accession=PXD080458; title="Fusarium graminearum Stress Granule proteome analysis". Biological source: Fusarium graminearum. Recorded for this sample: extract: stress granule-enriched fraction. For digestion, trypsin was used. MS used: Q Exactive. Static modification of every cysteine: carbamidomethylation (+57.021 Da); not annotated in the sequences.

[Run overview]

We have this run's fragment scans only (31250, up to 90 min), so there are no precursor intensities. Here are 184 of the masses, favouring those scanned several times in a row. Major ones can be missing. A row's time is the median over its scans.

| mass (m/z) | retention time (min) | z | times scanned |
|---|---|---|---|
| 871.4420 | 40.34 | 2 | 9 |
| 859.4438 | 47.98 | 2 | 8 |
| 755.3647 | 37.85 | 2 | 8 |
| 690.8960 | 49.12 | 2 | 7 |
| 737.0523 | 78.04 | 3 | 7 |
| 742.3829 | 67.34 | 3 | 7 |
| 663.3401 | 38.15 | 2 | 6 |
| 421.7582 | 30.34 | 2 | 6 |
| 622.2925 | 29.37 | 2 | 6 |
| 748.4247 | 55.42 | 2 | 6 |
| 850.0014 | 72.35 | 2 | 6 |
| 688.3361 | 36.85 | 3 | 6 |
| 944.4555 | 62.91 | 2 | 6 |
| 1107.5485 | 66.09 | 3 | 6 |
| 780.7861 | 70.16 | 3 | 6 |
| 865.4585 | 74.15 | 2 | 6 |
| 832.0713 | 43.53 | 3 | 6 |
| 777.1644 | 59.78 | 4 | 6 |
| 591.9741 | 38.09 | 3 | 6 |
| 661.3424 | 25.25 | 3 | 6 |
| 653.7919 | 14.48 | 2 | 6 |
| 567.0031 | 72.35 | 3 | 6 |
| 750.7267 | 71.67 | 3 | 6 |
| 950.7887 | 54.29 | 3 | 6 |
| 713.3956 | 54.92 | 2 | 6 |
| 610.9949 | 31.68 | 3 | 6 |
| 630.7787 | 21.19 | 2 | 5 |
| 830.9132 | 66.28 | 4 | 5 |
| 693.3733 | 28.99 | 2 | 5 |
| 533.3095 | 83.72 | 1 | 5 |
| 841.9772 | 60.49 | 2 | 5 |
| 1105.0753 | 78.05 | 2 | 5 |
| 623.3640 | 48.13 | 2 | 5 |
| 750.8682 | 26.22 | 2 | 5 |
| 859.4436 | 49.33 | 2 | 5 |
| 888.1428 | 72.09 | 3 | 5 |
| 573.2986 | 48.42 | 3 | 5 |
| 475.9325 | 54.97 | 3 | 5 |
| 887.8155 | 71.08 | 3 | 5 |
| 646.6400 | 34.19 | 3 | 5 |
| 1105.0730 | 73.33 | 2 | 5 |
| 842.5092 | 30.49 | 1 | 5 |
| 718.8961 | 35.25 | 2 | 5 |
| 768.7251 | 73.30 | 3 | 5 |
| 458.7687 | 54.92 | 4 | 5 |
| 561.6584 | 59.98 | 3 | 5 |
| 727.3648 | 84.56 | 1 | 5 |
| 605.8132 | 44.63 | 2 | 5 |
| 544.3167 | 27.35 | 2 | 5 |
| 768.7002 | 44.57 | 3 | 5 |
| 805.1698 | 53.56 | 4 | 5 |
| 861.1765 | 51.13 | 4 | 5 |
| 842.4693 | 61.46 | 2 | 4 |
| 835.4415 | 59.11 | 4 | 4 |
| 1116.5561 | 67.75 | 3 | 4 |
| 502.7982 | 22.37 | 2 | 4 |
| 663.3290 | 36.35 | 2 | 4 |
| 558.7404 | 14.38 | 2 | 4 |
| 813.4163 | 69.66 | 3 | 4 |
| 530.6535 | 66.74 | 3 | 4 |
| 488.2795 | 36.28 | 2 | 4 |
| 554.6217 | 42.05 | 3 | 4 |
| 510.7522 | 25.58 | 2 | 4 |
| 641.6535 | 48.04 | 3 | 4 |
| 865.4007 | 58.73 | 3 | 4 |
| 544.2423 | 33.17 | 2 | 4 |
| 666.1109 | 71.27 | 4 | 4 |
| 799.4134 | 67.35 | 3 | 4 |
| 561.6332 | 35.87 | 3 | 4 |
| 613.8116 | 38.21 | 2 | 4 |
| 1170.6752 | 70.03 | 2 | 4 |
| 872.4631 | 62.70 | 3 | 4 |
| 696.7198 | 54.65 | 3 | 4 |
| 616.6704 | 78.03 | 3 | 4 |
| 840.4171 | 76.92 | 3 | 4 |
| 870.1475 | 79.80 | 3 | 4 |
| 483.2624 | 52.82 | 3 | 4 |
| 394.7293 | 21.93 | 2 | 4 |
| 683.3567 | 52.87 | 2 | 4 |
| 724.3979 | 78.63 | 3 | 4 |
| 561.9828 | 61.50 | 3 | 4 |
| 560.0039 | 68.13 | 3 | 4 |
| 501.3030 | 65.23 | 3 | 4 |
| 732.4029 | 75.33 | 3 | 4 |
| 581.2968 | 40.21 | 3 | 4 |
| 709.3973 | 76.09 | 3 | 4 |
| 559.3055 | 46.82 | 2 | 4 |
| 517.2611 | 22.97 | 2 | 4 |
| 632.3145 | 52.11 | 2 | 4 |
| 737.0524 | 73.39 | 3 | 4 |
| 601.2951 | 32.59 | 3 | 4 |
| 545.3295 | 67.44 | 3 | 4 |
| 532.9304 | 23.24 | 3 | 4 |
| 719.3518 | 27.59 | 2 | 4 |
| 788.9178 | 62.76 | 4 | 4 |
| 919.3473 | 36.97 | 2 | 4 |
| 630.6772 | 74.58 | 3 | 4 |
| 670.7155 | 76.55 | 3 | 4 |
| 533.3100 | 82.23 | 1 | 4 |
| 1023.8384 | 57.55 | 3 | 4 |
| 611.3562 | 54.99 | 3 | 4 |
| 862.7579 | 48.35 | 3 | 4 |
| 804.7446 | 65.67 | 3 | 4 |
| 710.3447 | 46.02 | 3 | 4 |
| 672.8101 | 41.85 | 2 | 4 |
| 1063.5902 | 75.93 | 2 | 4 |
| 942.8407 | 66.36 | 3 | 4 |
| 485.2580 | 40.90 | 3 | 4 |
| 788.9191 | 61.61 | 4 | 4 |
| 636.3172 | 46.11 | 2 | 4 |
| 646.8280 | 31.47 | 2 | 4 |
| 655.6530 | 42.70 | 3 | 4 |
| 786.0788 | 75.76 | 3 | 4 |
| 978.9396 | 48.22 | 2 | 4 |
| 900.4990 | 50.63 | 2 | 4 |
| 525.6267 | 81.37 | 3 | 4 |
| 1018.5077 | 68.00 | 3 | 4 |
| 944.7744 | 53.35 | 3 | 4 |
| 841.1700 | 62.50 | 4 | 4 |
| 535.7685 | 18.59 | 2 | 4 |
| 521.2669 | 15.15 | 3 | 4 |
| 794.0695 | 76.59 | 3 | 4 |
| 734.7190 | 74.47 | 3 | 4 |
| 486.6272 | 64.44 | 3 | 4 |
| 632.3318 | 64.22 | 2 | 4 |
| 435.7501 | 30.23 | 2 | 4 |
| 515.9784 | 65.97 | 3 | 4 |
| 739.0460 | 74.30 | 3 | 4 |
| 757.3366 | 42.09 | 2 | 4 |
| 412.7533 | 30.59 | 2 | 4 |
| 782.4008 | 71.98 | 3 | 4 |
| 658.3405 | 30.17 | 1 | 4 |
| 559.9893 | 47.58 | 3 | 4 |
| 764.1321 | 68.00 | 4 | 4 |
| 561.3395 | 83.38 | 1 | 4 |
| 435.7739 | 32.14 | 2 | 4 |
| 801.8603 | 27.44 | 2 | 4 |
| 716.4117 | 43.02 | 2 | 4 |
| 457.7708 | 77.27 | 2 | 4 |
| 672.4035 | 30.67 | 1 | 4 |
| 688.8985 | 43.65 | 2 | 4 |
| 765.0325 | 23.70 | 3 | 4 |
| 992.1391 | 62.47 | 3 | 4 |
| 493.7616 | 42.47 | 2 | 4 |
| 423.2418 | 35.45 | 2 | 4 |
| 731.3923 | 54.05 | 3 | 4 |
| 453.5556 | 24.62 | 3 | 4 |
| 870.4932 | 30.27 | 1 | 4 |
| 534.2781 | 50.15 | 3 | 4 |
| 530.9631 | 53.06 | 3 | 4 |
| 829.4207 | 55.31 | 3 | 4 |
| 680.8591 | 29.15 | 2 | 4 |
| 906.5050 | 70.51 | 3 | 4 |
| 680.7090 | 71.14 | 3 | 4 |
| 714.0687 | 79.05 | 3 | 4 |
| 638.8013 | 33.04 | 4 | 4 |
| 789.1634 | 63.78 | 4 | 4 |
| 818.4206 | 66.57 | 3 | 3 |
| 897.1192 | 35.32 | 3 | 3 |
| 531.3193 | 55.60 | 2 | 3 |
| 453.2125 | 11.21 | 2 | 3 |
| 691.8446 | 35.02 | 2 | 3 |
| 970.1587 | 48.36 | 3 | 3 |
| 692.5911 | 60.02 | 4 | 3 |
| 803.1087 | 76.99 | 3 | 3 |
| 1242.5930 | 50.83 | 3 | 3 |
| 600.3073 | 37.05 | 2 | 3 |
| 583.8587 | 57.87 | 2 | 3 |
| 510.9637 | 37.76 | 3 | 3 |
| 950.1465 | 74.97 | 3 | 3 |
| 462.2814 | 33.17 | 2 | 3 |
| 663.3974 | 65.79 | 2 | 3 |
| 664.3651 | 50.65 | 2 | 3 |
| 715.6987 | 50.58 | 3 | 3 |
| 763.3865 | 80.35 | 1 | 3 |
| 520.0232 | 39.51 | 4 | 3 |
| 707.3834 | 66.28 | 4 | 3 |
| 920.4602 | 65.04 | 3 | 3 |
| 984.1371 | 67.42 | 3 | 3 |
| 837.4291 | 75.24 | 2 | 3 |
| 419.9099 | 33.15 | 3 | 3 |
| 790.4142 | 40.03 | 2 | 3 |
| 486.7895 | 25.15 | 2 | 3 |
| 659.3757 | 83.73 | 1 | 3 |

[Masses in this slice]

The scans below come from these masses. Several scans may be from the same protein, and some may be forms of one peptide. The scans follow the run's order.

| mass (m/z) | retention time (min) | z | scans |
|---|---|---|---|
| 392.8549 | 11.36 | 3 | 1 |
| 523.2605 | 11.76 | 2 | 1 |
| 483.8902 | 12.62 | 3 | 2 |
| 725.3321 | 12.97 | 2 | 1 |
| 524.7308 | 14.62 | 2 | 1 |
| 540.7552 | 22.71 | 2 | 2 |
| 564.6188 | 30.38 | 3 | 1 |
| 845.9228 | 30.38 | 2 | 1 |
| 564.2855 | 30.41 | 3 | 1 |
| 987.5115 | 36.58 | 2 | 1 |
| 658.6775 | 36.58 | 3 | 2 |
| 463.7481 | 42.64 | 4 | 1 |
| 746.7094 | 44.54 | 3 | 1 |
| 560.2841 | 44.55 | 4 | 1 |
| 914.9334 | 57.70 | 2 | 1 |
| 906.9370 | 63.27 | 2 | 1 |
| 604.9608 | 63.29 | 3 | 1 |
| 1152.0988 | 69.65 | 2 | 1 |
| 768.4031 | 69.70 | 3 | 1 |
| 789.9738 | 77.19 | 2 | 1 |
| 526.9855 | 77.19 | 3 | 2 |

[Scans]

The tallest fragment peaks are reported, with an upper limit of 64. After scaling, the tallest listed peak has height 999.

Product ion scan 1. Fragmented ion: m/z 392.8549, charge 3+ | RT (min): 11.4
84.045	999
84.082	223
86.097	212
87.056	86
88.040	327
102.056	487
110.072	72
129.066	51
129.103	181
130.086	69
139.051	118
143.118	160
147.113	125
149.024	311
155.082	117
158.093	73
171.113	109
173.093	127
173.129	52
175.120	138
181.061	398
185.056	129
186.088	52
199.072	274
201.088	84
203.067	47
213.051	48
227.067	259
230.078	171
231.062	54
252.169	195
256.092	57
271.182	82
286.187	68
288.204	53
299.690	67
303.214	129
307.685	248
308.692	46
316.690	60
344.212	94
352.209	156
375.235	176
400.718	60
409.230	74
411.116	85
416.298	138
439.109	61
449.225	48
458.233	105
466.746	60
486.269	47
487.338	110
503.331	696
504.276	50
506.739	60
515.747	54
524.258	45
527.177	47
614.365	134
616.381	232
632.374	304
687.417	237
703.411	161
Peak identities: 147.11 [y1 +K] | 303.21 [y2 +R] | 416.30 [y3 +I] | 503.33 [y4 +S] | 252.17 [y4(2+)] | 632.37 [y5 +E] | 316.69 [y5(2+)] | 703.41 [y6 +A] | 352.21 [y6(2+)] | 409.23 [y7(2+) +N] | 466.75 [y8(2+) +D] | 524.26 [y9(2+) +D] | 129.10 [y1-H2O] | 130.09 [y1-NH3] | 286.19 [y2-NH3] | 614.37 [y5-H2O] | 307.69 [y5-H2O(2+)] | 400.72 [y7-NH3(2+)] | 458.23 [y8-NH3(2+)] | 515.75 [y9-NH3(2+)] | 227.07 [b2-H2O] | 527.18 [b5-H2O] | 102.06 [a1] | 486.27 [internal-ESIR] | 84.05 [immonium E-H2O] | 84.08 [immonium K-NH3] | 86.10 [immonium L/I] | 87.06 [immonium N] | 88.04 [immonium D]
Likeliest peptide: EDDNAESIRK
Conf.: high, 99%
From: Uridylate kinase (FUG_LOCUS425948, A0A679NCY0, Gibberella zeae)

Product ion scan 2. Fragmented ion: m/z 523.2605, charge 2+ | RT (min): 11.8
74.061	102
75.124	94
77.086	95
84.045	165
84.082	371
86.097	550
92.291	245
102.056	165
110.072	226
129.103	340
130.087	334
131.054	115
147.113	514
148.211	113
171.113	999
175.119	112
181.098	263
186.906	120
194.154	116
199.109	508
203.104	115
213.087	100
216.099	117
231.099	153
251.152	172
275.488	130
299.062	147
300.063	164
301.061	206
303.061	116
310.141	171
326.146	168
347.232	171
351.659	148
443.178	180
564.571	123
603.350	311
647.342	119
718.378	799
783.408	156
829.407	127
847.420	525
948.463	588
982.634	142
Peak identities: no assignments
Likeliest peptide: unidentified

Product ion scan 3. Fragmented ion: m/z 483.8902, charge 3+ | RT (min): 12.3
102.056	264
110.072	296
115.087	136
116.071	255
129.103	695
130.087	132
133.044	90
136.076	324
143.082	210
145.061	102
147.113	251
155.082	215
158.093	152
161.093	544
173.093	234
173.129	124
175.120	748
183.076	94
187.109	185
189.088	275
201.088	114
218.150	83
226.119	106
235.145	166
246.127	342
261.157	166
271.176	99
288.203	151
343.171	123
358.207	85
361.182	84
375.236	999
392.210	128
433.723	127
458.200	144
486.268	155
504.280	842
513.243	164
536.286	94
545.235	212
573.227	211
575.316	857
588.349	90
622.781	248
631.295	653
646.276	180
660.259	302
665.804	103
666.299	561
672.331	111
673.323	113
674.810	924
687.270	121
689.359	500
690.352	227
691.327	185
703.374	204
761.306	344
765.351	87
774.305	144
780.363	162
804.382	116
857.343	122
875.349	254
Peak identities: 175.12 [y1 +R] | 288.20 [y2 +I] | 375.24 [y3 +S] | 504.28 [y4 +E] | 575.32 [y5 +A] | 689.36 [y6 +N] | 804.38 [y7 +D] | 631.30 [y11(2+)] | 674.81 [y12(2+) +S] | 189.09 [b2 +TS] | 646.28 [b6] | 761.31 [b7 +D] | 875.35 [b8 +N] | 158.09 [y1-NH3] | 271.18 [y2-NH3] | 358.21 [y3-NH3] | 486.27 [y4-H2O] | 672.33 [y6-NH3] | 622.78 [y11-NH3(2+)] | 665.80 [y12-H2O(2+)] | 666.30 [y12-NH3(2+)] | 513.24 [b5-H2O] | 857.34 [b8-H2O] | 573.23 [b11-NH3(2+)] | 161.09 [a2] | 145.06 [internal-SG] | 173.09 [internal-AE-CO] | 183.08 [internal-AE-H2O] | 201.09 [internal-AE] | 343.17 [internal-GRE] | 458.20 [internal-GRED] | 102.06 [immonium E]
Likeliest peptide: TSGREDDNAESIR
Conf.: high, 99%
From: Uridylate kinase (FUG_LOCUS425948, A0A679NCY0, Gibberella zeae)

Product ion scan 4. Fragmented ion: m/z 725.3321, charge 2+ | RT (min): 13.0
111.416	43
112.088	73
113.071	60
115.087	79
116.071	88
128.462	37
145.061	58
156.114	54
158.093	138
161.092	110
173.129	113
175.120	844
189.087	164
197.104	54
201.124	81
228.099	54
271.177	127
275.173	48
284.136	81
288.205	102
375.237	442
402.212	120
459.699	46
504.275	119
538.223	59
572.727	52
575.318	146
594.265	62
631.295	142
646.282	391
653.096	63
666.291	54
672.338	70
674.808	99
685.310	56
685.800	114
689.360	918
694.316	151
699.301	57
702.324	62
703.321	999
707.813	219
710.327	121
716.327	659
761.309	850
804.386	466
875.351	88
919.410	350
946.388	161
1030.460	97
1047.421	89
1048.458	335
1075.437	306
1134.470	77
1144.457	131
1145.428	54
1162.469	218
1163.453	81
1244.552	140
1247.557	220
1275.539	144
The same neutral mass as scan 3, at another charge. The peaks in common include that scan's y2, y3, y4, y5, y6, y7, y11(2+) and y12(2+).
Peak identities: 175.12 [y1 +R] | 288.21 [y2 +I] | 375.24 [y3 +S] | 504.28 [y4 +E] | 575.32 [y5 +A] | 689.36 [y6 +N] | 804.39 [y7 +D] | 919.41 [y8 +D] | 1048.46 [y9 +E] | 631.30 [y11(2+) +GR] | 674.81 [y12(2+) +S] | 189.09 [b2 +TS] | 402.21 [b4 +GR] | 646.28 [b6 +ED] | 761.31 [b7 +D] | 875.35 [b8 +N] | 946.39 [b9 +A] | 1075.44 [b10 +E] | 538.22 [b10(2+)] | 1162.47 [b11 +S] | 1275.54 [b12 +I] | 158.09 [y1-NH3] | 271.18 [y2-NH3] | 672.34 [y6-NH3] | 1030.46 [y9-H2O] | 594.27 [y10-NH3(2+)] | 1244.55 [y11-NH3] | 666.29 [y12-NH3(2+)] | 228.10 [b3-H2O] | 1144.46 [b11-H2O] | 1145.43 [b11-NH3] | 572.73 [b11-H2O(2+)] | 161.09 [a2] | 1134.47 [a11] | 1247.56 [a12] | 716.33 [prec-H2O(2+)] | 145.06 [internal-SG] | 173.13 [internal-SI-CO] | 201.12 [internal-SI] | 112.09 [immonium R-NH3]
Likeliest peptide: TSGREDDNAESIR
Conf.: high, 99%
From: Uridylate kinase (FUG_LOCUS425948, A0A679NCY0, Gibberella zeae)

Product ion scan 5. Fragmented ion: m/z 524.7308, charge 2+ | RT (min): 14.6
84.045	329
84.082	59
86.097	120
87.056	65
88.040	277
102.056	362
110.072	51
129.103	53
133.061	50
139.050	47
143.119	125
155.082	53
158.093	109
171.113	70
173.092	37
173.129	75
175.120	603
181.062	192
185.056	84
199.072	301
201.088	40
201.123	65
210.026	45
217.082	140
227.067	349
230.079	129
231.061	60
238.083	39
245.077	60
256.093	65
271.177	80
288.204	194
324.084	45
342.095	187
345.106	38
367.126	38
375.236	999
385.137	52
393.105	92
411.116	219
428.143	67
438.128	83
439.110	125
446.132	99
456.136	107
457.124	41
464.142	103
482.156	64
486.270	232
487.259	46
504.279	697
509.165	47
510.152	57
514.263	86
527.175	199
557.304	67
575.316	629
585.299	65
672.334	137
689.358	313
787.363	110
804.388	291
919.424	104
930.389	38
Compared with scan 1, the neutral mass is about 128.10 Da lighter. Moved by the same mass: that scan's y2 to 175.12 (y1 here), y3 to 288.20 (y2 here), y4 to 375.24 (y3 here), y5 to 504.28 (y4 here), y6 to 575.32 (y5 here).
Peak identities: 175.12 [y1 +R] | 288.20 [y2 +I] | 375.24 [y3 +S] | 504.28 [y4 +E] | 575.32 [y5 +A] | 689.36 [y6 +N] | 804.39 [y7 +D] | 245.08 [b2 +ED] | 158.09 [y1-NH3] | 271.18 [y2-NH3] | 486.27 [y4-H2O] | 557.30 [y5-H2O] | 672.33 [y6-NH3] | 787.36 [y7-NH3] | 227.07 [b2-H2O] | 342.10 [b3-H2O] | 456.14 [b4-H2O] | 457.12 [b4-NH3] | 527.18 [b5-H2O] | 102.06 [a1] | 217.08 [a2] | 173.09 [internal-AE-CO] | 173.13 [internal-SI-CO] | 201.09 [internal-AE] | 201.12 [internal-SI] | 230.08 [internal-DN] | 231.06 [internal-DD] | 345.11 [internal-DDN] | 84.05 [immonium E-H2O] | 86.10 [immonium L/I] | 87.06 [immonium N] | 88.04 [immonium D]
Likeliest peptide: EDDNAESIR
Conf.: high, 99%
From: Uridylate kinase (FUG_LOCUS425948, A0A679NCY0, Gibberella zeae)

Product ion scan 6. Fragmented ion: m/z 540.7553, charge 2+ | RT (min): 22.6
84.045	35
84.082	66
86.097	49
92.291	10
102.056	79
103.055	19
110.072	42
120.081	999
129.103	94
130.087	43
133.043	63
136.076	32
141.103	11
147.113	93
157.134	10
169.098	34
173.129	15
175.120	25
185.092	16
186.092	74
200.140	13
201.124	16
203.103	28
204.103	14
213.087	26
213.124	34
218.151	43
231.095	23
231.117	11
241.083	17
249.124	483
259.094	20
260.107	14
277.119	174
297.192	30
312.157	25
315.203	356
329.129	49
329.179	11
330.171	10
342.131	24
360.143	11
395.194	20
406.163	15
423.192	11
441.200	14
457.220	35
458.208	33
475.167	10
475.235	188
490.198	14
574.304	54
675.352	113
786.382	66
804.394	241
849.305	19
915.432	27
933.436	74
Peak identities: 147.11 [y1 +K] | 218.15 [y2 +A] | 315.20 [y3 +P] | 475.24 [y4 +C] | 574.30 [y5 +V] | 675.35 [y6 +T] | 804.39 [y7 +E] | 933.44 [y8 +E] | 277.12 [b2 +FE] | 406.16 [b3 +E] | 129.10 [y1-H2O] | 130.09 [y1-NH3] | 200.14 [y2-H2O] | 201.12 [y2-NH3] | 297.19 [y3-H2O] | 458.21 [y4-NH3] | 786.38 [y7-H2O] | 915.43 [y8-H2O] | 249.12 [a2] | 141.10 [internal-PA-CO] | 169.10 [internal-PA] | 241.08 [internal-EE-H2O] | 259.09 [internal-EE] | 260.11 [internal-VC] | 329.13 [internal-CPA] | 342.13 [internal-EET-H2O] | 360.14 [internal-EET] | 490.20 [internal-ETVC] | 84.05 [immonium E-H2O] | 84.08 [immonium K-NH3] | 102.06 [immonium E] | 120.08 [immonium F] | 133.04 [immonium C(cam)]
Likeliest peptide: FEETVCPAK
Conf.: high, 99%
From: Uridylate kinase (FUG_LOCUS425948, A0A679NCY0, Gibberella zeae)

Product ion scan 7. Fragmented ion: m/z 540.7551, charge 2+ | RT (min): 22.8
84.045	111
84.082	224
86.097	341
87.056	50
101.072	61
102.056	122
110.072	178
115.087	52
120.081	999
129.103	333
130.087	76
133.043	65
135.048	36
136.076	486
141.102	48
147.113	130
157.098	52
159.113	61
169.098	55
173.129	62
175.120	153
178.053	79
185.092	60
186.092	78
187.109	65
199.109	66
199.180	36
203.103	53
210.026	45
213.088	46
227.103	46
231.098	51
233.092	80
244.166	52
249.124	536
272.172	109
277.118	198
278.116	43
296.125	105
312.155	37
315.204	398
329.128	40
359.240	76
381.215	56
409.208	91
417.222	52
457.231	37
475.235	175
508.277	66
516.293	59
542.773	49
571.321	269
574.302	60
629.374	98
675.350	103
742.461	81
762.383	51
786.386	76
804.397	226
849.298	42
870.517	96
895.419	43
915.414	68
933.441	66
Same precursor as scan 6 and at about the same time. The peaks in common include scan 6's b2, y1, y3, y4, y5, y6, y7 and y8.
Peak identities: 147.11 [y1 +K] | 315.20 [y3 +PA] | 475.24 [y4 +C] | 574.30 [y5 +V] | 675.35 [y6 +T] | 804.40 [y7 +E] | 933.44 [y8 +E] | 277.12 [b2 +FE] | 129.10 [y1-H2O] | 130.09 [y1-NH3] | 786.39 [y7-H2O] | 249.12 [a2] | 329.13 [internal-CPA] | 84.05 [immonium E-H2O] | 84.08 [immonium K-NH3] | 102.06 [immonium E] | 120.08 [immonium F] | 133.04 [immonium C(cam)]
Likeliest peptide: FEETVCPAK
Conf.: high, 99%
From: Uridylate kinase (FUG_LOCUS425948, A0A679NCY0, Gibberella zeae)

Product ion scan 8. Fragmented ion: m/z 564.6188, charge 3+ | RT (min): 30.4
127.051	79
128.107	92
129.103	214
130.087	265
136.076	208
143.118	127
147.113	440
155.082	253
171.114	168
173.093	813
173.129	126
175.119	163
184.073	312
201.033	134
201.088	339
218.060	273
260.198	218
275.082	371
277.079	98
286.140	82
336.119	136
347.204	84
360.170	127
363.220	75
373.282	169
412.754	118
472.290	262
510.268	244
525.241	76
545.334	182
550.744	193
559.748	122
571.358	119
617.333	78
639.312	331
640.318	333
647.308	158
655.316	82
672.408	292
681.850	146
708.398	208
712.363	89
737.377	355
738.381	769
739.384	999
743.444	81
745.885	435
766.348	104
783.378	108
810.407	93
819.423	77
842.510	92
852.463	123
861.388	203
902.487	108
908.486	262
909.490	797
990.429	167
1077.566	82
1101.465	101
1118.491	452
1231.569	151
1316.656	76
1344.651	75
Peak identities: 147.11 [y1 +K] | 260.20 [y2 +I] | 373.28 [y3 +L] | 545.33 [y5 +GD] | 708.40 [y6 +Y] | 1077.57 [y10] | 617.33 [y11(2+) +R] | 681.85 [y12(2+) +E] | 745.89 [y13(2+) +Q] | 810.41 [y14(2+) +E] | 201.09 [b2 +AE] | 129.10 [y1-H2O] | 130.09 [y1-NH3] | 819.42 [y7-NH3] | 737.38 [y13-NH3(2+)] | 173.09 [a2] | 286.14 [internal-GDL] | 336.12 [internal-YGD] | 136.08 [immonium Y]
Likeliest peptide: AEQERPGSQYGDLIK picked at isotope +1
Conf.: high, 99%
From: Uridylate kinase (FUG_LOCUS425948, A0A679NCY0, Gibberella zeae)

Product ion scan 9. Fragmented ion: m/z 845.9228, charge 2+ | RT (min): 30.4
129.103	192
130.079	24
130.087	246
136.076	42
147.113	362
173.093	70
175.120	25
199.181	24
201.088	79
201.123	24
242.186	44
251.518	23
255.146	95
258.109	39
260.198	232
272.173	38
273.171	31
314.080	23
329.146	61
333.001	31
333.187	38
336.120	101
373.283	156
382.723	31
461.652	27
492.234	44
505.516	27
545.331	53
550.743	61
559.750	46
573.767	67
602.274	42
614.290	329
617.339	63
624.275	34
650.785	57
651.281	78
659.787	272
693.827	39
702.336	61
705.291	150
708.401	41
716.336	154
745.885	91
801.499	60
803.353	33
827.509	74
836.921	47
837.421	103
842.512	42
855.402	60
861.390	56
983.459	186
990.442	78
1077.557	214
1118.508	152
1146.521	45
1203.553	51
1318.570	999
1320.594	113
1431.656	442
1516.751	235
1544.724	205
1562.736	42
Peak identities: 147.11 [y1 +K] | 260.20 [y2 +I] | 373.28 [y3 +L] | 545.33 [y5 +GD] | 708.40 [y6 +Y] | 1077.56 [y10] | 617.34 [y11(2+) +R] | 745.89 [y13(2+) +QE] | 201.09 [b2 +AE] | 329.15 [b3 +Q] | 614.29 [b5 +ER] | 855.40 [b8 +PGS] | 983.46 [b9 +Q] | 492.23 [b9(2+)] | 1146.52 [b10 +Y] | 573.77 [b10(2+)] | 1203.55 [b11 +G] | 602.27 [b11(2+)] | 1318.57 [b12 +D] | 659.79 [b12(2+)] | 1431.66 [b13 +L] | 716.34 [b13(2+)] | 1544.72 [b14 +I] | 129.10 [y1-H2O] | 130.09 [y1-NH3] | 242.19 [y2-H2O] | 650.79 [b12-H2O(2+)] | 651.28 [b12-NH3(2+)] | 173.09 [a2] | 1516.75 [a14] | 836.92 [prec-H2O(2+)] | 837.42 [prec-NH3(2+)] | 258.11 [internal-EQ] | 336.12 [internal-YGD] | 136.08 [immonium Y]
Likeliest peptide: AEQERPGSQYGDLIK
Conf.: high, 99%
From: Uridylate kinase (FUG_LOCUS425948, A0A679NCY0, Gibberella zeae)

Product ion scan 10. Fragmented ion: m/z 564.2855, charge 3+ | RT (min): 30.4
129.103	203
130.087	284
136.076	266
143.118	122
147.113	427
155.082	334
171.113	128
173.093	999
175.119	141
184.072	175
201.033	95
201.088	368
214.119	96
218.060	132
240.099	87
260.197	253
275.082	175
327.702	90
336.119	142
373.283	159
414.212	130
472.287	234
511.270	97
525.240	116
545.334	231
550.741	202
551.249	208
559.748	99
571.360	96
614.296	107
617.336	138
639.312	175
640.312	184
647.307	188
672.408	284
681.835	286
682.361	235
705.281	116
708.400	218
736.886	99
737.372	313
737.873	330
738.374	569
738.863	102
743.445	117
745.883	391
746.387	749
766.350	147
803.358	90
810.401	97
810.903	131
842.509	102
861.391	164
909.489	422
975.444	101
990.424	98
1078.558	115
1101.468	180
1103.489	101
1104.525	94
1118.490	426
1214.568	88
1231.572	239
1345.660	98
The same neutral mass as scan 9, in a different charge state and at about the same time. Shared peaks include that scan's b5, y1, y2, y3, y5, y6, y11(2+) and y13(2+).
Peak identities: 147.11 [y1 +K] | 260.20 [y2 +I] | 373.28 [y3 +L] | 545.33 [y5 +GD] | 708.40 [y6 +Y] | 617.34 [y11(2+)] | 745.88 [y13(2+) +QE] | 810.40 [y14(2+) +E] | 201.09 [b2 +AE] | 614.30 [b5 +QER] | 129.10 [y1-H2O] | 130.09 [y1-NH3] | 1345.66 [y12-NH3] | 736.89 [y13-H2O(2+)] | 737.37 [y13-NH3(2+)] | 173.09 [a2] | 336.12 [internal-YGD] | 414.21 [internal-QER] | 136.08 [immonium Y] | 737.87 [y13-NH3(2+) 13C] | 738.37 [y13-NH3(2+) 13C2] | 810.90 [y14(2+) 13C]
Likeliest peptide: AEQERPGSQYGDLIK
Conf.: high, 99%
From: Uridylate kinase (FUG_LOCUS425948, A0A679NCY0, Gibberella zeae)

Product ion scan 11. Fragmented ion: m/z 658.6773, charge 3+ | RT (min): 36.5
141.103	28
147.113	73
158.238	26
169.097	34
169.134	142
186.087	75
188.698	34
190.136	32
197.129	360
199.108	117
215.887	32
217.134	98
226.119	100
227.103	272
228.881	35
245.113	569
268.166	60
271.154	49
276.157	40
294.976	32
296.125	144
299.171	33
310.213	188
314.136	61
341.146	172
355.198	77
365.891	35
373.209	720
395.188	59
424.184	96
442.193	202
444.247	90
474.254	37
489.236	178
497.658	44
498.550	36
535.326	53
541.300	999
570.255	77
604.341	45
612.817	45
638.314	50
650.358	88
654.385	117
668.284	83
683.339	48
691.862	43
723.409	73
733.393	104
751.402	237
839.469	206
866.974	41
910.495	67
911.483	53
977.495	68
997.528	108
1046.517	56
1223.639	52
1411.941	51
Peak identities: 147.11 [y1 +K] | 276.16 [y2 +E] | 373.21 [y3 +P] | 444.25 [y4 +A] | 541.30 [y5 +P] | 271.15 [y5(2+)] | 654.39 [y6 +I] | 839.47 [y8 +GQ] | 910.50 [y9 +A] | 997.53 [y10 +S] | 1223.64 [y12 +PE] | 197.13 [b2 +PV] | 310.21 [b3 +I] | 535.33 [b5 +PQ] | 650.36 [b6 +D] | 751.40 [b7 +T] | 977.50 [b9 +PE] | 355.20 [y3-H2O] | 733.39 [b7-H2O] | 1046.52 [b10-H2O] | 169.13 [a2] | 723.41 [a7] | 141.10 [internal-PA-CO] | 169.10 [internal-PA] | 186.09 [internal-GQ] | 199.11 [internal-TP] | 226.12 [internal-PQ] | 227.10 [internal-PE] | 296.13 [internal-DTP-H2O] | 299.17 [internal-GQI] | 314.14 [internal-DTP] | 341.15 [internal-PQD] | 442.19 [internal-PQDT] | 570.26 [internal-PESAGQ]
Likeliest peptide: PVIPQDTPESAGQIPAPEK
Conf.: high, 99%
From: Uridylate kinase (FUG_LOCUS425948, A0A679NCY0, Gibberella zeae)

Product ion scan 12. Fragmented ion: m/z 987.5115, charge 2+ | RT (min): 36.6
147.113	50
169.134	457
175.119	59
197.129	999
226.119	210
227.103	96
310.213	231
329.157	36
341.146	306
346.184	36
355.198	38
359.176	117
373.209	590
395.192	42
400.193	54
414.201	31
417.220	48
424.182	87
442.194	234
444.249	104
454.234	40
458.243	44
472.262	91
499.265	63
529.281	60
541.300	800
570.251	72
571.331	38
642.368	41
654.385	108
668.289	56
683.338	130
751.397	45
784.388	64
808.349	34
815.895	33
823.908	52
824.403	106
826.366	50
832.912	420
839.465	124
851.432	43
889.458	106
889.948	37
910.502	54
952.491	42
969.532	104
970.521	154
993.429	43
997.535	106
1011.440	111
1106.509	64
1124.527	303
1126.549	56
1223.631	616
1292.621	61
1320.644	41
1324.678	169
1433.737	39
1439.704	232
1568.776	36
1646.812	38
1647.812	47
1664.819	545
Same neutral mass as scan 11, at another charge and at about the same time. The peaks in common include that scan's y3, y4, y5, y6, y8, y9, y10 and y12.
Peak identities: 147.11 [y1 +K] | 373.21 [y3 +PE] | 444.25 [y4 +A] | 541.30 [y5 +P] | 654.39 [y6 +I] | 839.47 [y8 +GQ] | 910.50 [y9 +A] | 997.54 [y10 +S] | 1223.63 [y12 +PE] | 1324.68 [y13 +T] | 1439.70 [y14 +D] | 784.39 [y15(2+) +Q] | 1664.82 [y16 +P] | 832.91 [y16(2+)] | 889.46 [y17(2+) +I] | 197.13 [b2 +PV] | 310.21 [b3 +I] | 751.40 [b7] | 1320.64 [b13] | 1433.74 [b14 +I] | 355.20 [y3-H2O] | 1646.81 [y16-H2O] | 823.91 [y16-H2O(2+)] | 824.40 [y16-NH3(2+)] | 169.13 [a2] | 226.12 [internal-PQ] | 227.10 [internal-PE] | 341.15 [internal-PQD] | 395.19 [internal-PAPE] | 442.19 [internal-PQDT] | 454.23 [internal-IPQD] | 570.25 [internal-PESAGQ] | 668.29 [internal-PQDTPE] | 1647.81 [y16-H2O 13C]
Likeliest peptide: PVIPQDTPESAGQIPAPEK
Conf.: high, 99%
From: Uridylate kinase (FUG_LOCUS425948, A0A679NCY0, Gibberella zeae)

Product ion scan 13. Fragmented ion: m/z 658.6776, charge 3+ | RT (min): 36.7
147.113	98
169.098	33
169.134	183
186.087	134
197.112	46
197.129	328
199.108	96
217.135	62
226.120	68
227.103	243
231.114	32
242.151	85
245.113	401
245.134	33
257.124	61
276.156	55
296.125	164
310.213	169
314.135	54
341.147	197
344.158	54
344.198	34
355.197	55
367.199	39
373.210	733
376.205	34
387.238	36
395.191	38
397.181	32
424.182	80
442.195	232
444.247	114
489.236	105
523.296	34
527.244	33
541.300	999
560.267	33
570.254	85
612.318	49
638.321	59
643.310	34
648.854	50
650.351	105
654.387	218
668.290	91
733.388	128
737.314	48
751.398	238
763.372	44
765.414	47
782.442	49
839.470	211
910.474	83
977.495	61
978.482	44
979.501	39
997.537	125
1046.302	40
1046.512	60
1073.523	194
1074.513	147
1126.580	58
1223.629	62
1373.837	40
The same precursor as scan 11 and at about the same time. The peaks in common include that scan's y2, y3, y4, y5, y6, y8, y10 and y12.
Peak identities: 147.11 [y1 +K] | 276.16 [y2 +E] | 373.21 [y3 +P] | 444.25 [y4 +A] | 541.30 [y5 +P] | 654.39 [y6 +I] | 782.44 [y7 +Q] | 839.47 [y8 +G] | 997.54 [y10 +SA] | 1126.58 [y11 +E] | 1223.63 [y12 +P] | 612.32 [y12(2+)] | 197.13 [b2 +PV] | 310.21 [b3 +I] | 650.35 [b6 +PQD] | 751.40 [b7 +T] | 977.50 [b9 +PE] | 355.20 [y3-H2O] | 765.41 [y7-NH3] | 733.39 [b7-H2O] | 1046.51 [b10-H2O] | 169.13 [a2] | 169.10 [internal-PA] | 186.09 [internal-GQ] | 199.11 [internal-TP] | 226.12 [internal-PQ] | 227.10 [internal-PE] | 242.15 [internal-QI] | 257.12 [internal-AGQ] | 296.13 [internal-DTP-H2O] | 314.14 [internal-DTP] | 341.15 [internal-PQD] | 344.16 [internal-SAGQ] | 395.19 [internal-PAPE] | 442.20 [internal-PQDT] | 570.25 [internal-PESAGQ] | 668.29 [internal-PQDTPE]
Likeliest peptide: PVIPQDTPESAGQIPAPEK
Conf.: high, 99%
From: Uridylate kinase (FUG_LOCUS425948, A0A679NCY0, Gibberella zeae)

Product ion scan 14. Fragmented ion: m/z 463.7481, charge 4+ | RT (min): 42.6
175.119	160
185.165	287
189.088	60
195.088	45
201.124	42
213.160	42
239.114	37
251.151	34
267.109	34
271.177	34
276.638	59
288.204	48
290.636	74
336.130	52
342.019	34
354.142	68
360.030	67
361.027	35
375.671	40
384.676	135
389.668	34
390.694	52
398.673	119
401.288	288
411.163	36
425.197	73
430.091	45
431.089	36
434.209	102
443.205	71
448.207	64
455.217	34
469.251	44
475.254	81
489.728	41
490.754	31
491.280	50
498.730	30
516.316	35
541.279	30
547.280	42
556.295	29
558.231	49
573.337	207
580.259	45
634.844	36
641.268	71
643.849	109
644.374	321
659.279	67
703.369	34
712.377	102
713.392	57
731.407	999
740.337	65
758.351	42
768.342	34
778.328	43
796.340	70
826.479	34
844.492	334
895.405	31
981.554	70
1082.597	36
Peak identities: 175.12 [y1 +R] | 288.20 [y2 +L] | 401.29 [y3 +L] | 516.32 [y4 +D] | 573.34 [y5 +G] | 644.37 [y6 +A] | 731.41 [y7 +S] | 844.49 [y8 +L] | 981.55 [y9 +H] | 491.28 [y9(2+)] | 1082.60 [y10 +T] | 643.85 [y12(2+) +GF] | 712.38 [y13(2+) +H] | 475.25 [y13(3+)] | 547.28 [y15(3+) +SE] | 213.16 [b2 +LV] | 271.18 [y2-NH3] | 713.39 [y7-H2O] | 826.48 [y8-H2O] | 634.84 [y12-H2O(2+)] | 703.37 [y13-H2O(2+)] | 185.17 [a2] | 195.09 [internal-HG] | 201.12 [internal-LS] | 239.11 [internal-TH] | 251.15 [internal-HL] | 267.11 [internal-EH] | 336.13 [internal-SEH-H2O] | 354.14 [internal-SEH] | 411.16 [internal-SEHG] | 443.21 [internal-HGFT]
Likeliest peptide: LVSEHGFTHLSAGDLLR
Conf.: high, 99%
From: Uridylate kinase (FUG_LOCUS425948, A0A679NCY0, Gibberella zeae)

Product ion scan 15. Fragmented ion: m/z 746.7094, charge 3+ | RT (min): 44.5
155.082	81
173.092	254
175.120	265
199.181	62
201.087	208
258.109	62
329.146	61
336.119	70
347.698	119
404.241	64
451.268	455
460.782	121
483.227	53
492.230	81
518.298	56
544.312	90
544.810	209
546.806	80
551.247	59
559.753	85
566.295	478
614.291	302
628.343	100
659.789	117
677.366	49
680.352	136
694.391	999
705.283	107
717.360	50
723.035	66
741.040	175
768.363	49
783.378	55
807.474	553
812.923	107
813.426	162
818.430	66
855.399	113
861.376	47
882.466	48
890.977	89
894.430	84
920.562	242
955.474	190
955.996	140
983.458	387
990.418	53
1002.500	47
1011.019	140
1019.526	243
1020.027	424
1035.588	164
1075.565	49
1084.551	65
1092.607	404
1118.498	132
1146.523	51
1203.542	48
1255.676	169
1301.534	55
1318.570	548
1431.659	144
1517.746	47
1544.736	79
Compared with scan 10, this peptide measures about 547.27 Da heavier. The peaks in common include that scan's b2 and b5. Shifted by that mass: scan 10's y1 to 694.39 (y5 here), y2 to 807.47 (y6 here), y3 to 920.56 (y7 here), y5 to 1092.61 (y9 here), y6 to 1255.68 (y10 here).
Peak identities: 175.12 [y1 +R] | 451.27 [y3 +YI] | 566.30 [y4 +D] | 694.39 [y5 +K] | 347.70 [y5(2+)] | 807.47 [y6 +I] | 404.24 [y6(2+)] | 920.56 [y7 +L] | 460.78 [y7(2+)] | 1035.59 [y8 +D] | 518.30 [y8(2+)] | 1092.61 [y9 +G] | 546.81 [y9(2+)] | 1255.68 [y10 +Y] | 628.34 [y10(2+)] | 812.92 [y14(2+)] | 890.98 [y15(2+) +R] | 1019.53 [y17(2+) +QE] | 723.04 [y18(3+) +E] | 201.09 [b2 +AE] | 329.15 [b3 +Q] | 614.29 [b5 +ER] | 768.36 [b7 +PG] | 855.40 [b8 +S] | 983.46 [b9 +Q] | 492.23 [b9(2+)] | 1146.52 [b10 +Y] | 1203.54 [b11 +G] | 1318.57 [b12 +D] | 659.79 [b12(2+)] | 1431.66 [b13 +L] | 1544.74 [b14 +I] | 894.43 [b16(2+) +KD] | 677.37 [y5-NH3] | 882.47 [y15-NH3(2+)] | 1011.02 [y17-NH3(2+)] | 483.23 [b9-H2O(2+)] | 1301.53 [b12-NH3] | 173.09 [a2] | 741.04 [prec-NH3(3+)] | 155.08 [internal-PG] | 258.11 [internal-EQ] | 336.12 [internal-YGD] | 813.43 [y14(2+) 13C] | 1020.03 [y17(2+) 13C]
Likeliest peptide: AEQERPGSQYGDLIKDYIR
Conf.: high, 99%
From: Uridylate kinase (FUG_LOCUS425948, A0A679NCY0, Gibberella zeae)

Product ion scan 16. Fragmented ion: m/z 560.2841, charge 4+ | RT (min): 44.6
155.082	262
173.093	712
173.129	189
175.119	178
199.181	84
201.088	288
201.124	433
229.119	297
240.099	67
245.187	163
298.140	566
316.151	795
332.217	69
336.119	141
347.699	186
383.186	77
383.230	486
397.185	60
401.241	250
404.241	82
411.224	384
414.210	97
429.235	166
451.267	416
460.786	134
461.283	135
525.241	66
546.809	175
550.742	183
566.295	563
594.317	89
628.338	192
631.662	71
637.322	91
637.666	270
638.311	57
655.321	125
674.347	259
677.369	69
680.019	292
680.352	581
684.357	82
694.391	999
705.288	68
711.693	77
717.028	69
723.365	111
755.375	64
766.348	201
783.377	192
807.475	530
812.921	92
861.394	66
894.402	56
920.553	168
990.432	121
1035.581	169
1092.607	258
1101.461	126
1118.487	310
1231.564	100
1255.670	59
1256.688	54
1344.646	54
The same neutral mass as scan 15, at another charge and at about the same time. Shared peaks include scan 15's y7, y7(2+), y8, y9, y9(2+), y10, y10(2+) and y14(2+).
Peak identities: 175.12 [y1 +R] | 451.27 [y3 +YI] | 566.30 [y4 +D] | 694.39 [y5 +K] | 347.70 [y5(2+)] | 807.48 [y6 +I] | 404.24 [y6(2+)] | 920.55 [y7 +L] | 460.79 [y7(2+)] | 1035.58 [y8 +D] | 1092.61 [y9 +G] | 546.81 [y9(2+)] | 1255.67 [y10 +Y] | 628.34 [y10(2+)] | 812.92 [y14(2+)] | 594.32 [y15(3+) +R] | 680.02 [y17(3+) +QE] | 201.09 [b2 +AE] | 677.37 [y5-NH3] | 173.09 [a2] | 155.08 [internal-PG] | 201.12 [internal-DL-CO] | 229.12 [internal-DL] | 336.12 [internal-YGD] | 414.21 [internal-QER] | 461.28 [y7(2+) 13C] | 680.35 [y17(3+) 13C]
Likeliest peptide: AEQERPGSQYGDLIKDYIR
Conf.: high, 99%
From: Uridylate kinase (FUG_LOCUS425948, A0A679NCY0, Gibberella zeae)

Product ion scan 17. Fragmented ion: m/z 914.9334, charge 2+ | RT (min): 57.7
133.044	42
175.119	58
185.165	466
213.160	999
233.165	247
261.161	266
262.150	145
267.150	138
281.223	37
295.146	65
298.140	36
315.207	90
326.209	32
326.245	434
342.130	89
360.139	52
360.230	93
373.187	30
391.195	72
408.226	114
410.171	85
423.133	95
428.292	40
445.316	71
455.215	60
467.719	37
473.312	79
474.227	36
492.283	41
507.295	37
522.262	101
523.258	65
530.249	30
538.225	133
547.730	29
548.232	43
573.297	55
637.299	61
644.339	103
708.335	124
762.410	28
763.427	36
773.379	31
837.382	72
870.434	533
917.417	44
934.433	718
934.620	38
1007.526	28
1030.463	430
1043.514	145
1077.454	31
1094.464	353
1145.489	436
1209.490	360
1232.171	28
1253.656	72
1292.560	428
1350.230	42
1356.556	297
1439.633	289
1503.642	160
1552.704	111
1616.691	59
Peak identities: 175.12 [y1 +R] | 262.15 [y2 +S] | 391.20 [y3 +E] | 538.23 [y4 +M(ox)] | 637.30 [y5 +V] | 708.34 [y6 +A] | 837.38 [y7 +E] | 934.43 [y8 +P] | 467.72 [y8(2+)] | 1094.46 [y9 +C] | 547.73 [y9(2+)] | 1209.49 [y10 +D] | 1356.56 [y11 +F] | 213.16 [b2 +LV] | 326.25 [b3 +L] | 473.31 [b4 +F] | 373.19 [y3-H2O] | 573.30 [y5-CH4SO] | 644.34 [y6-CH4SO] | 773.38 [y7-CH4SO] | 870.43 [y8-CH4SO] | 1030.46 [y9-CH4SO] | 1145.49 [y10-CH4SO] | 1292.56 [y11-CH4SO] | 1439.63 [y12-CH4SO] | 1552.70 [y13-CH4SO] | 185.17 [a2] | 445.32 [a4] | 233.17 [internal-LF-CO] | 261.16 [internal-LF] | 267.15 [internal-FF-CO] | 295.15 [internal-FF] | 298.14 [internal-PEA] | 360.23 [internal-VLF] | 408.23 [internal-LFF] | 410.17 [internal-FFD] | 423.13 [internal-FDC] | 507.30 [internal-VLFF] | 523.26 [internal-LFFD] | 133.04 [immonium C(cam)]
Likeliest peptide: LVLFFDCPEAVM(ox)ESR
Conf.: high, 99%
From: Uridylate kinase (FUG_LOCUS425948, A0A679NCY0, Gibberella zeae)

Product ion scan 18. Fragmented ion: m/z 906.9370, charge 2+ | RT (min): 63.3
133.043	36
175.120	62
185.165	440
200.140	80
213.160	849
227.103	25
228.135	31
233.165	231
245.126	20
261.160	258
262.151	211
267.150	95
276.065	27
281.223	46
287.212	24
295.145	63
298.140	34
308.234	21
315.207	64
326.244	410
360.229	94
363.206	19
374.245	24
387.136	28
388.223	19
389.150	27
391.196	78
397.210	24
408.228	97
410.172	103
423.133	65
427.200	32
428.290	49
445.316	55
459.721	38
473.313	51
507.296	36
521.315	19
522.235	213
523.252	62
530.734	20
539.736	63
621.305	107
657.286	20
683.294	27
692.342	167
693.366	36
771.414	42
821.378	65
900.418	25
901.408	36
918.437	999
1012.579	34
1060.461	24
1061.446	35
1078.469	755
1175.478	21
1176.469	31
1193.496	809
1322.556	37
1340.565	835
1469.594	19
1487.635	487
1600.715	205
Compared with scan 17, the neutral mass is about 15.99 Da lighter. The peaks in common include scan 17's b2, b3, b4, y1, y2 and y3. Moved by the same mass: that scan's y4 to 522.24, y5 to 621.31, y6 to 692.34, y7 to 821.38, y8 to 918.44.
Peak identities: 175.12 [y1 +R] | 262.15 [y2 +S] | 391.20 [y3 +E] | 522.24 [y4 +M] | 621.31 [y5 +V] | 692.34 [y6 +A] | 821.38 [y7 +E] | 918.44 [y8 +P] | 459.72 [y8(2+)] | 1078.47 [y9 +C] | 539.74 [y9(2+)] | 1193.50 [y10 +D] | 1340.57 [y11 +F] | 1487.64 [y12 +F] | 1600.72 [y13 +L] | 213.16 [b2 +LV] | 326.24 [b3 +L] | 473.31 [b4 +F] | 245.13 [y2-NH3] | 900.42 [y8-H2O] | 901.41 [y8-NH3] | 1060.46 [y9-H2O] | 1061.45 [y9-NH3] | 530.73 [y9-H2O(2+)] | 1175.48 [y10-H2O] | 1176.47 [y10-NH3] | 1322.56 [y11-H2O] | 308.23 [b3-H2O] | 185.17 [a2] | 445.32 [a4] | 227.10 [internal-PE] | 233.17 [internal-LF-CO] | 261.16 [internal-LF] | 267.15 [internal-FF-CO] | 276.07 [internal-DC] | 295.15 [internal-FF] | 298.14 [internal-PEA] | 360.23 [internal-VLF] | 387.14 [internal-CPE] | 397.21 [internal-PEAV] | 408.23 [internal-LFF] | 410.17 [internal-FFD] | 423.13 [internal-FDC] | 507.30 [internal-VLFF] | 523.25 [internal-LFFD] | 133.04 [immonium C(cam)]
Likeliest peptide: LVLFFDCPEAVMESR
Conf.: high, 99%
From: Uridylate kinase (FUG_LOCUS425948, A0A679NCY0, Gibberella zeae)

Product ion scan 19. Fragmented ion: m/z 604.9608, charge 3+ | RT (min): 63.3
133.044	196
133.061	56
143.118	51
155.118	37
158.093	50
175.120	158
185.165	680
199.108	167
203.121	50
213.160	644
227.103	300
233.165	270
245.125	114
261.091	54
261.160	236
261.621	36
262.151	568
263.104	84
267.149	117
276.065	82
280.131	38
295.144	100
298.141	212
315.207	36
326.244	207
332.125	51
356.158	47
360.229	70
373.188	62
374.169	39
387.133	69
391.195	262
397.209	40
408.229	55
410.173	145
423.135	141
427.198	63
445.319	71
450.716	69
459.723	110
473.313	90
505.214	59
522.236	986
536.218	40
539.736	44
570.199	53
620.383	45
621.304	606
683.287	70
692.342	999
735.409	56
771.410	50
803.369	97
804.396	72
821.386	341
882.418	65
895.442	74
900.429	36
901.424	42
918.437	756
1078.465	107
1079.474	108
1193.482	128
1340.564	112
The same neutral mass as scan 18, at another charge and at about the same time. Recurring here: scan 18's y5, y6, y7, y8, y8(2+), y9, y9(2+) and y11.
Peak identities: 175.12 [y1 +R] | 262.15 [y2 +S] | 391.20 [y3 +E] | 522.24 [y4 +M] | 261.62 [y4(2+)] | 621.30 [y5 +V] | 692.34 [y6 +A] | 821.39 [y7 +E] | 918.44 [y8 +P] | 459.72 [y8(2+)] | 1078.47 [y9 +C] | 539.74 [y9(2+)] | 1340.56 [y11 +FD] | 213.16 [b2 +LV] | 326.24 [b3 +L] | 473.31 [b4 +F] | 620.38 [b5 +F] | 735.41 [b6 +D] | 895.44 [b7 +C] | 158.09 [y1-NH3] | 245.13 [y2-NH3] | 373.19 [y3-H2O] | 374.17 [y3-NH3] | 803.37 [y7-H2O] | 900.43 [y8-H2O] | 450.72 [y8-H2O(2+)] | 185.17 [a2] | 445.32 [a4] | 199.11 [internal-PE-CO] | 227.10 [internal-PE] | 233.17 [internal-LF-CO] | 261.09 [internal-ME] | 261.16 [internal-LF] | 263.10 [internal-FD] | 267.15 [internal-FF-CO] | 276.07 [internal-DC] | 280.13 [internal-PEA-H2O] | 295.14 [internal-FF] | 298.14 [internal-PEA] | 360.23 [internal-VLF] | 387.13 [internal-CPE] | 397.21 [internal-PEAV] | 408.23 [internal-LFF] | 410.17 [internal-FFD] | 423.14 [internal-FDC] | 570.20 [internal-FFDC] | 133.04 [immonium C(cam)] | 1079.47 [y9 13C]
Likeliest peptide: LVLFFDCPEAVMESR
Conf.: high, 99%
From: Uridylate kinase (FUG_LOCUS425948, A0A679NCY0, Gibberella zeae)

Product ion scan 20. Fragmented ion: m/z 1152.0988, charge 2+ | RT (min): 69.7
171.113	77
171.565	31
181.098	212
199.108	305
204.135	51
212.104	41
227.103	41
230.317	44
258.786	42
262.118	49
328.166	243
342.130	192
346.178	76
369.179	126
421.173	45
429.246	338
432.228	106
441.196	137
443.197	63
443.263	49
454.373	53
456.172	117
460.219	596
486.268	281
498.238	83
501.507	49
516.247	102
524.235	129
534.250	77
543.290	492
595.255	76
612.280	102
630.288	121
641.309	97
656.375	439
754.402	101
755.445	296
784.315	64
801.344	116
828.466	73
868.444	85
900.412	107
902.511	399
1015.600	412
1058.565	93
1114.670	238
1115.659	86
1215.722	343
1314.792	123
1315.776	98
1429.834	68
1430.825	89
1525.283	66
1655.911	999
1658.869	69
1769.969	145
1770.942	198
Peak identities: 204.14 [y2 +GK] | 429.25 [y5 +PGA] | 486.27 [y6 +G] | 543.29 [y7 +G] | 656.38 [y8 +L] | 755.45 [y9 +V] | 902.51 [y10 +F] | 1015.60 [y11 +I] | 1114.67 [y12 +V] | 1215.72 [y13 +T] | 1314.79 [y14 +V] | 1655.91 [y17 +PED] | 828.47 [y17(2+)] | 1769.97 [y18 +N] | 369.18 [b4-H2O] | 516.25 [b5-H2O] | 630.29 [b6-H2O] | 171.11 [internal-LG] | 181.10 [internal-TP-H2O] | 199.11 [internal-TP] | 212.10 [internal-NP] | 227.10 [internal-PE] | 262.12 [internal-FN] | 328.17 [internal-PTF-H2O] | 342.13 [internal-PED] | 346.18 [internal-PTF] | 456.17 [internal-NPED] | 460.22 [internal-PTFN]
Likeliest peptide: STPTFNPEDVTVIFVLGGPGAGK
Conf.: high, 99%
From: Uridylate kinase (FUG_LOCUS425948, A0A679NCY0, Gibberella zeae)

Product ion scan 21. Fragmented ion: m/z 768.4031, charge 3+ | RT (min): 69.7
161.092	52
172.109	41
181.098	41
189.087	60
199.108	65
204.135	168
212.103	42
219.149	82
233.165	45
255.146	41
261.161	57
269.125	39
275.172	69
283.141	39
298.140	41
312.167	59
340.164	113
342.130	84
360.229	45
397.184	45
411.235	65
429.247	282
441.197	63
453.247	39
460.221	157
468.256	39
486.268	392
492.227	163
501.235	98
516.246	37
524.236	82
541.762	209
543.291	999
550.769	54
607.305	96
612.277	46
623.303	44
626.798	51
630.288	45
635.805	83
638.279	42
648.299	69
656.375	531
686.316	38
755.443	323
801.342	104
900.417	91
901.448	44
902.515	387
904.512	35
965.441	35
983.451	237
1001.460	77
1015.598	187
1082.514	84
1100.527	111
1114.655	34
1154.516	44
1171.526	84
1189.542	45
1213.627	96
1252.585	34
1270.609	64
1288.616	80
The same neutral mass as scan 20, at another charge and at about the same time. Recurring here: that scan's y2, y5, y6, y7, y8, y9, y10 and y11.
Peak identities: 204.14 [y2 +GK] | 275.17 [y3 +A] | 429.25 [y5 +PG] | 486.27 [y6 +G] | 543.29 [y7 +G] | 656.38 [y8 +L] | 755.44 [y9 +V] | 902.52 [y10 +F] | 1015.60 [y11 +I] | 189.09 [b2 +ST] | 648.30 [b6] | 1189.54 [b11] | 1288.62 [b12 +V] | 516.25 [b5-H2O] | 630.29 [b6-H2O] | 1171.53 [b11-H2O] | 1270.61 [b12-H2O] | 161.09 [a2] | 181.10 [internal-TP-H2O] | 199.11 [internal-TP] | 212.10 [internal-NP] | 233.17 [internal-IF-CO] | 261.16 [internal-IF] | 269.13 [internal-GGPG] | 283.14 [internal-GPGA] | 342.13 [internal-PED] | 360.23 [internal-VIF] | 441.20 [internal-PEDV] | 460.22 [internal-PTFN] | 686.32 [internal-PTFNPE]
Likeliest peptide: STPTFNPEDVTVIFVLGGPGAGK
Conf.: high, 99%
From: Uridylate kinase (FUG_LOCUS425948, A0A679NCY0, Gibberella zeae)

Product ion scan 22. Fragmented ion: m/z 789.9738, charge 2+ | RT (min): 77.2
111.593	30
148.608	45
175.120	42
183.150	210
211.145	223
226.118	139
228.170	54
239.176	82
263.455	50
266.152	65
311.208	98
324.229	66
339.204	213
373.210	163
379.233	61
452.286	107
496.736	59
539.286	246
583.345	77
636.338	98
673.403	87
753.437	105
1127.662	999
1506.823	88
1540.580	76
Peak identities: 175.12 [y1 +R] | 673.40 [y7] | 1127.66 [y11] | 226.12 [b3 +GAP] | 339.20 [b4 +I] | 452.29 [b5 +I] | 311.21 [a4] | 183.15 [internal-PI-CO] | 211.15 [internal-PI] | 324.23 [internal-PII]
Likeliest peptide: GAPIIPLMLTAIAAAR
Conf.: fairly high, 90%
From: Indoleamine 2,3-dioxygenase (FUG_LOCUS477474, A0A2H3HFH4, Gibberella zeae)

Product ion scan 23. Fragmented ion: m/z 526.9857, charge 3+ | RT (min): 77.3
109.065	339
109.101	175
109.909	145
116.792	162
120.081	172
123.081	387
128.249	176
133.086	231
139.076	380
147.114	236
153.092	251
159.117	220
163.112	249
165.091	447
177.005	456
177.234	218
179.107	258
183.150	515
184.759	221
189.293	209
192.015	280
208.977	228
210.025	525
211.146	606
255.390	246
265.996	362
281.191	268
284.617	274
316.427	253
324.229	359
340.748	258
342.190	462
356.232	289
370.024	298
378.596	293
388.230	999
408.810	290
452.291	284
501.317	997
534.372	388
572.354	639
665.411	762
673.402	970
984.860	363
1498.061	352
Peak identities: 388.23 [y4] | 501.32 [y5 +I] | 572.35 [y6 +A] | 673.40 [y7 +T] | 452.29 [b5] | 324.23 [internal-PII] | 665.41 [internal-PIIPLM]
Likeliest peptide: GAPIIPLMLTAIAAAR
Conf.: fairly high, 90%
From: Indoleamine 2,3-dioxygenase (FUG_LOCUS477474, A0A2H3HFH4, Gibberella zeae)

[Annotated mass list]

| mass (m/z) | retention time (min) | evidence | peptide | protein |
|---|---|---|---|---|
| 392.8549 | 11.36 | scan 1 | EDDNAESIRK | Uridylate kinase (A0A679NCY0) |
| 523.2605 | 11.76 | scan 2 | no label | - |
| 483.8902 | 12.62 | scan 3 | TSGREDDNAESIR | Uridylate kinase (A0A679NCY0) |
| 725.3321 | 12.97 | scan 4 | TSGREDDNAESIR | Uridylate kinase (A0A679NCY0) |
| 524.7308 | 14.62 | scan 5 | EDDNAESIR | Uridylate kinase (A0A679NCY0) |
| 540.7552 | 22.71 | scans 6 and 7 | FEETVCPAK | Uridylate kinase (A0A679NCY0) |
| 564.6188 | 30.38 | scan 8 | AEQERPGSQYGDLIK picked at isotope +1 | Uridylate kinase (A0A679NCY0) |
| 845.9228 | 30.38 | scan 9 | AEQERPGSQYGDLIK | Uridylate kinase (A0A679NCY0) |
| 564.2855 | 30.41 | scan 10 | AEQERPGSQYGDLIK | Uridylate kinase (A0A679NCY0) |
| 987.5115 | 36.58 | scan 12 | PVIPQDTPESAGQIPAPEK | Uridylate kinase (A0A679NCY0) |
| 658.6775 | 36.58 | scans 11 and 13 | PVIPQDTPESAGQIPAPEK | Uridylate kinase (A0A679NCY0) |
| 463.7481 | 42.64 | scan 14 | LVSEHGFTHLSAGDLLR | Uridylate kinase (A0A679NCY0) |
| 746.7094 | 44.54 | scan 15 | AEQERPGSQYGDLIKDYIR | Uridylate kinase (A0A679NCY0) |
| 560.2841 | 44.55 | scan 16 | AEQERPGSQYGDLIKDYIR | Uridylate kinase (A0A679NCY0) |
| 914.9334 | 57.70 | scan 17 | LVLFFDCPEAVM(ox)ESR | Uridylate kinase (A0A679NCY0) |
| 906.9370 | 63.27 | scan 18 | LVLFFDCPEAVMESR | Uridylate kinase (A0A679NCY0) |
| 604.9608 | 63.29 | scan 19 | LVLFFDCPEAVMESR | Uridylate kinase (A0A679NCY0) |
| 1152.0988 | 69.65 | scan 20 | STPTFNPEDVTVIFVLGGPGAGK | Uridylate kinase (A0A679NCY0) |
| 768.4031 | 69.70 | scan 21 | STPTFNPEDVTVIFVLGGPGAGK | Uridylate kinase (A0A679NCY0) |
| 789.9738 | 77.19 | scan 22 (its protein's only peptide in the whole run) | GAPIIPLMLTAIAAAR | Indoleamine 2,3-dioxygenase (A0A2H3HFH4) (rests on one peptide) |
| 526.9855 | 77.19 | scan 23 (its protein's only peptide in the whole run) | GAPIIPLMLTAIAAAR | Indoleamine 2,3-dioxygenase (A0A2H3HFH4) (rests on one peptide) |

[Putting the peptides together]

- Scans 1, 3, 4, 5, 6, 7, 8, 9, 10, 11, 12, 13, 14, 15, 16, 17, 18, 19, 20 and 21: 10 peptides of Uridylate kinase (FUG_LOCUS425948, A0A679NCY0, Gibberella zeae). These scans cover residues 42-83, 90-125, 172-195 and 202-215 of its 265 residues.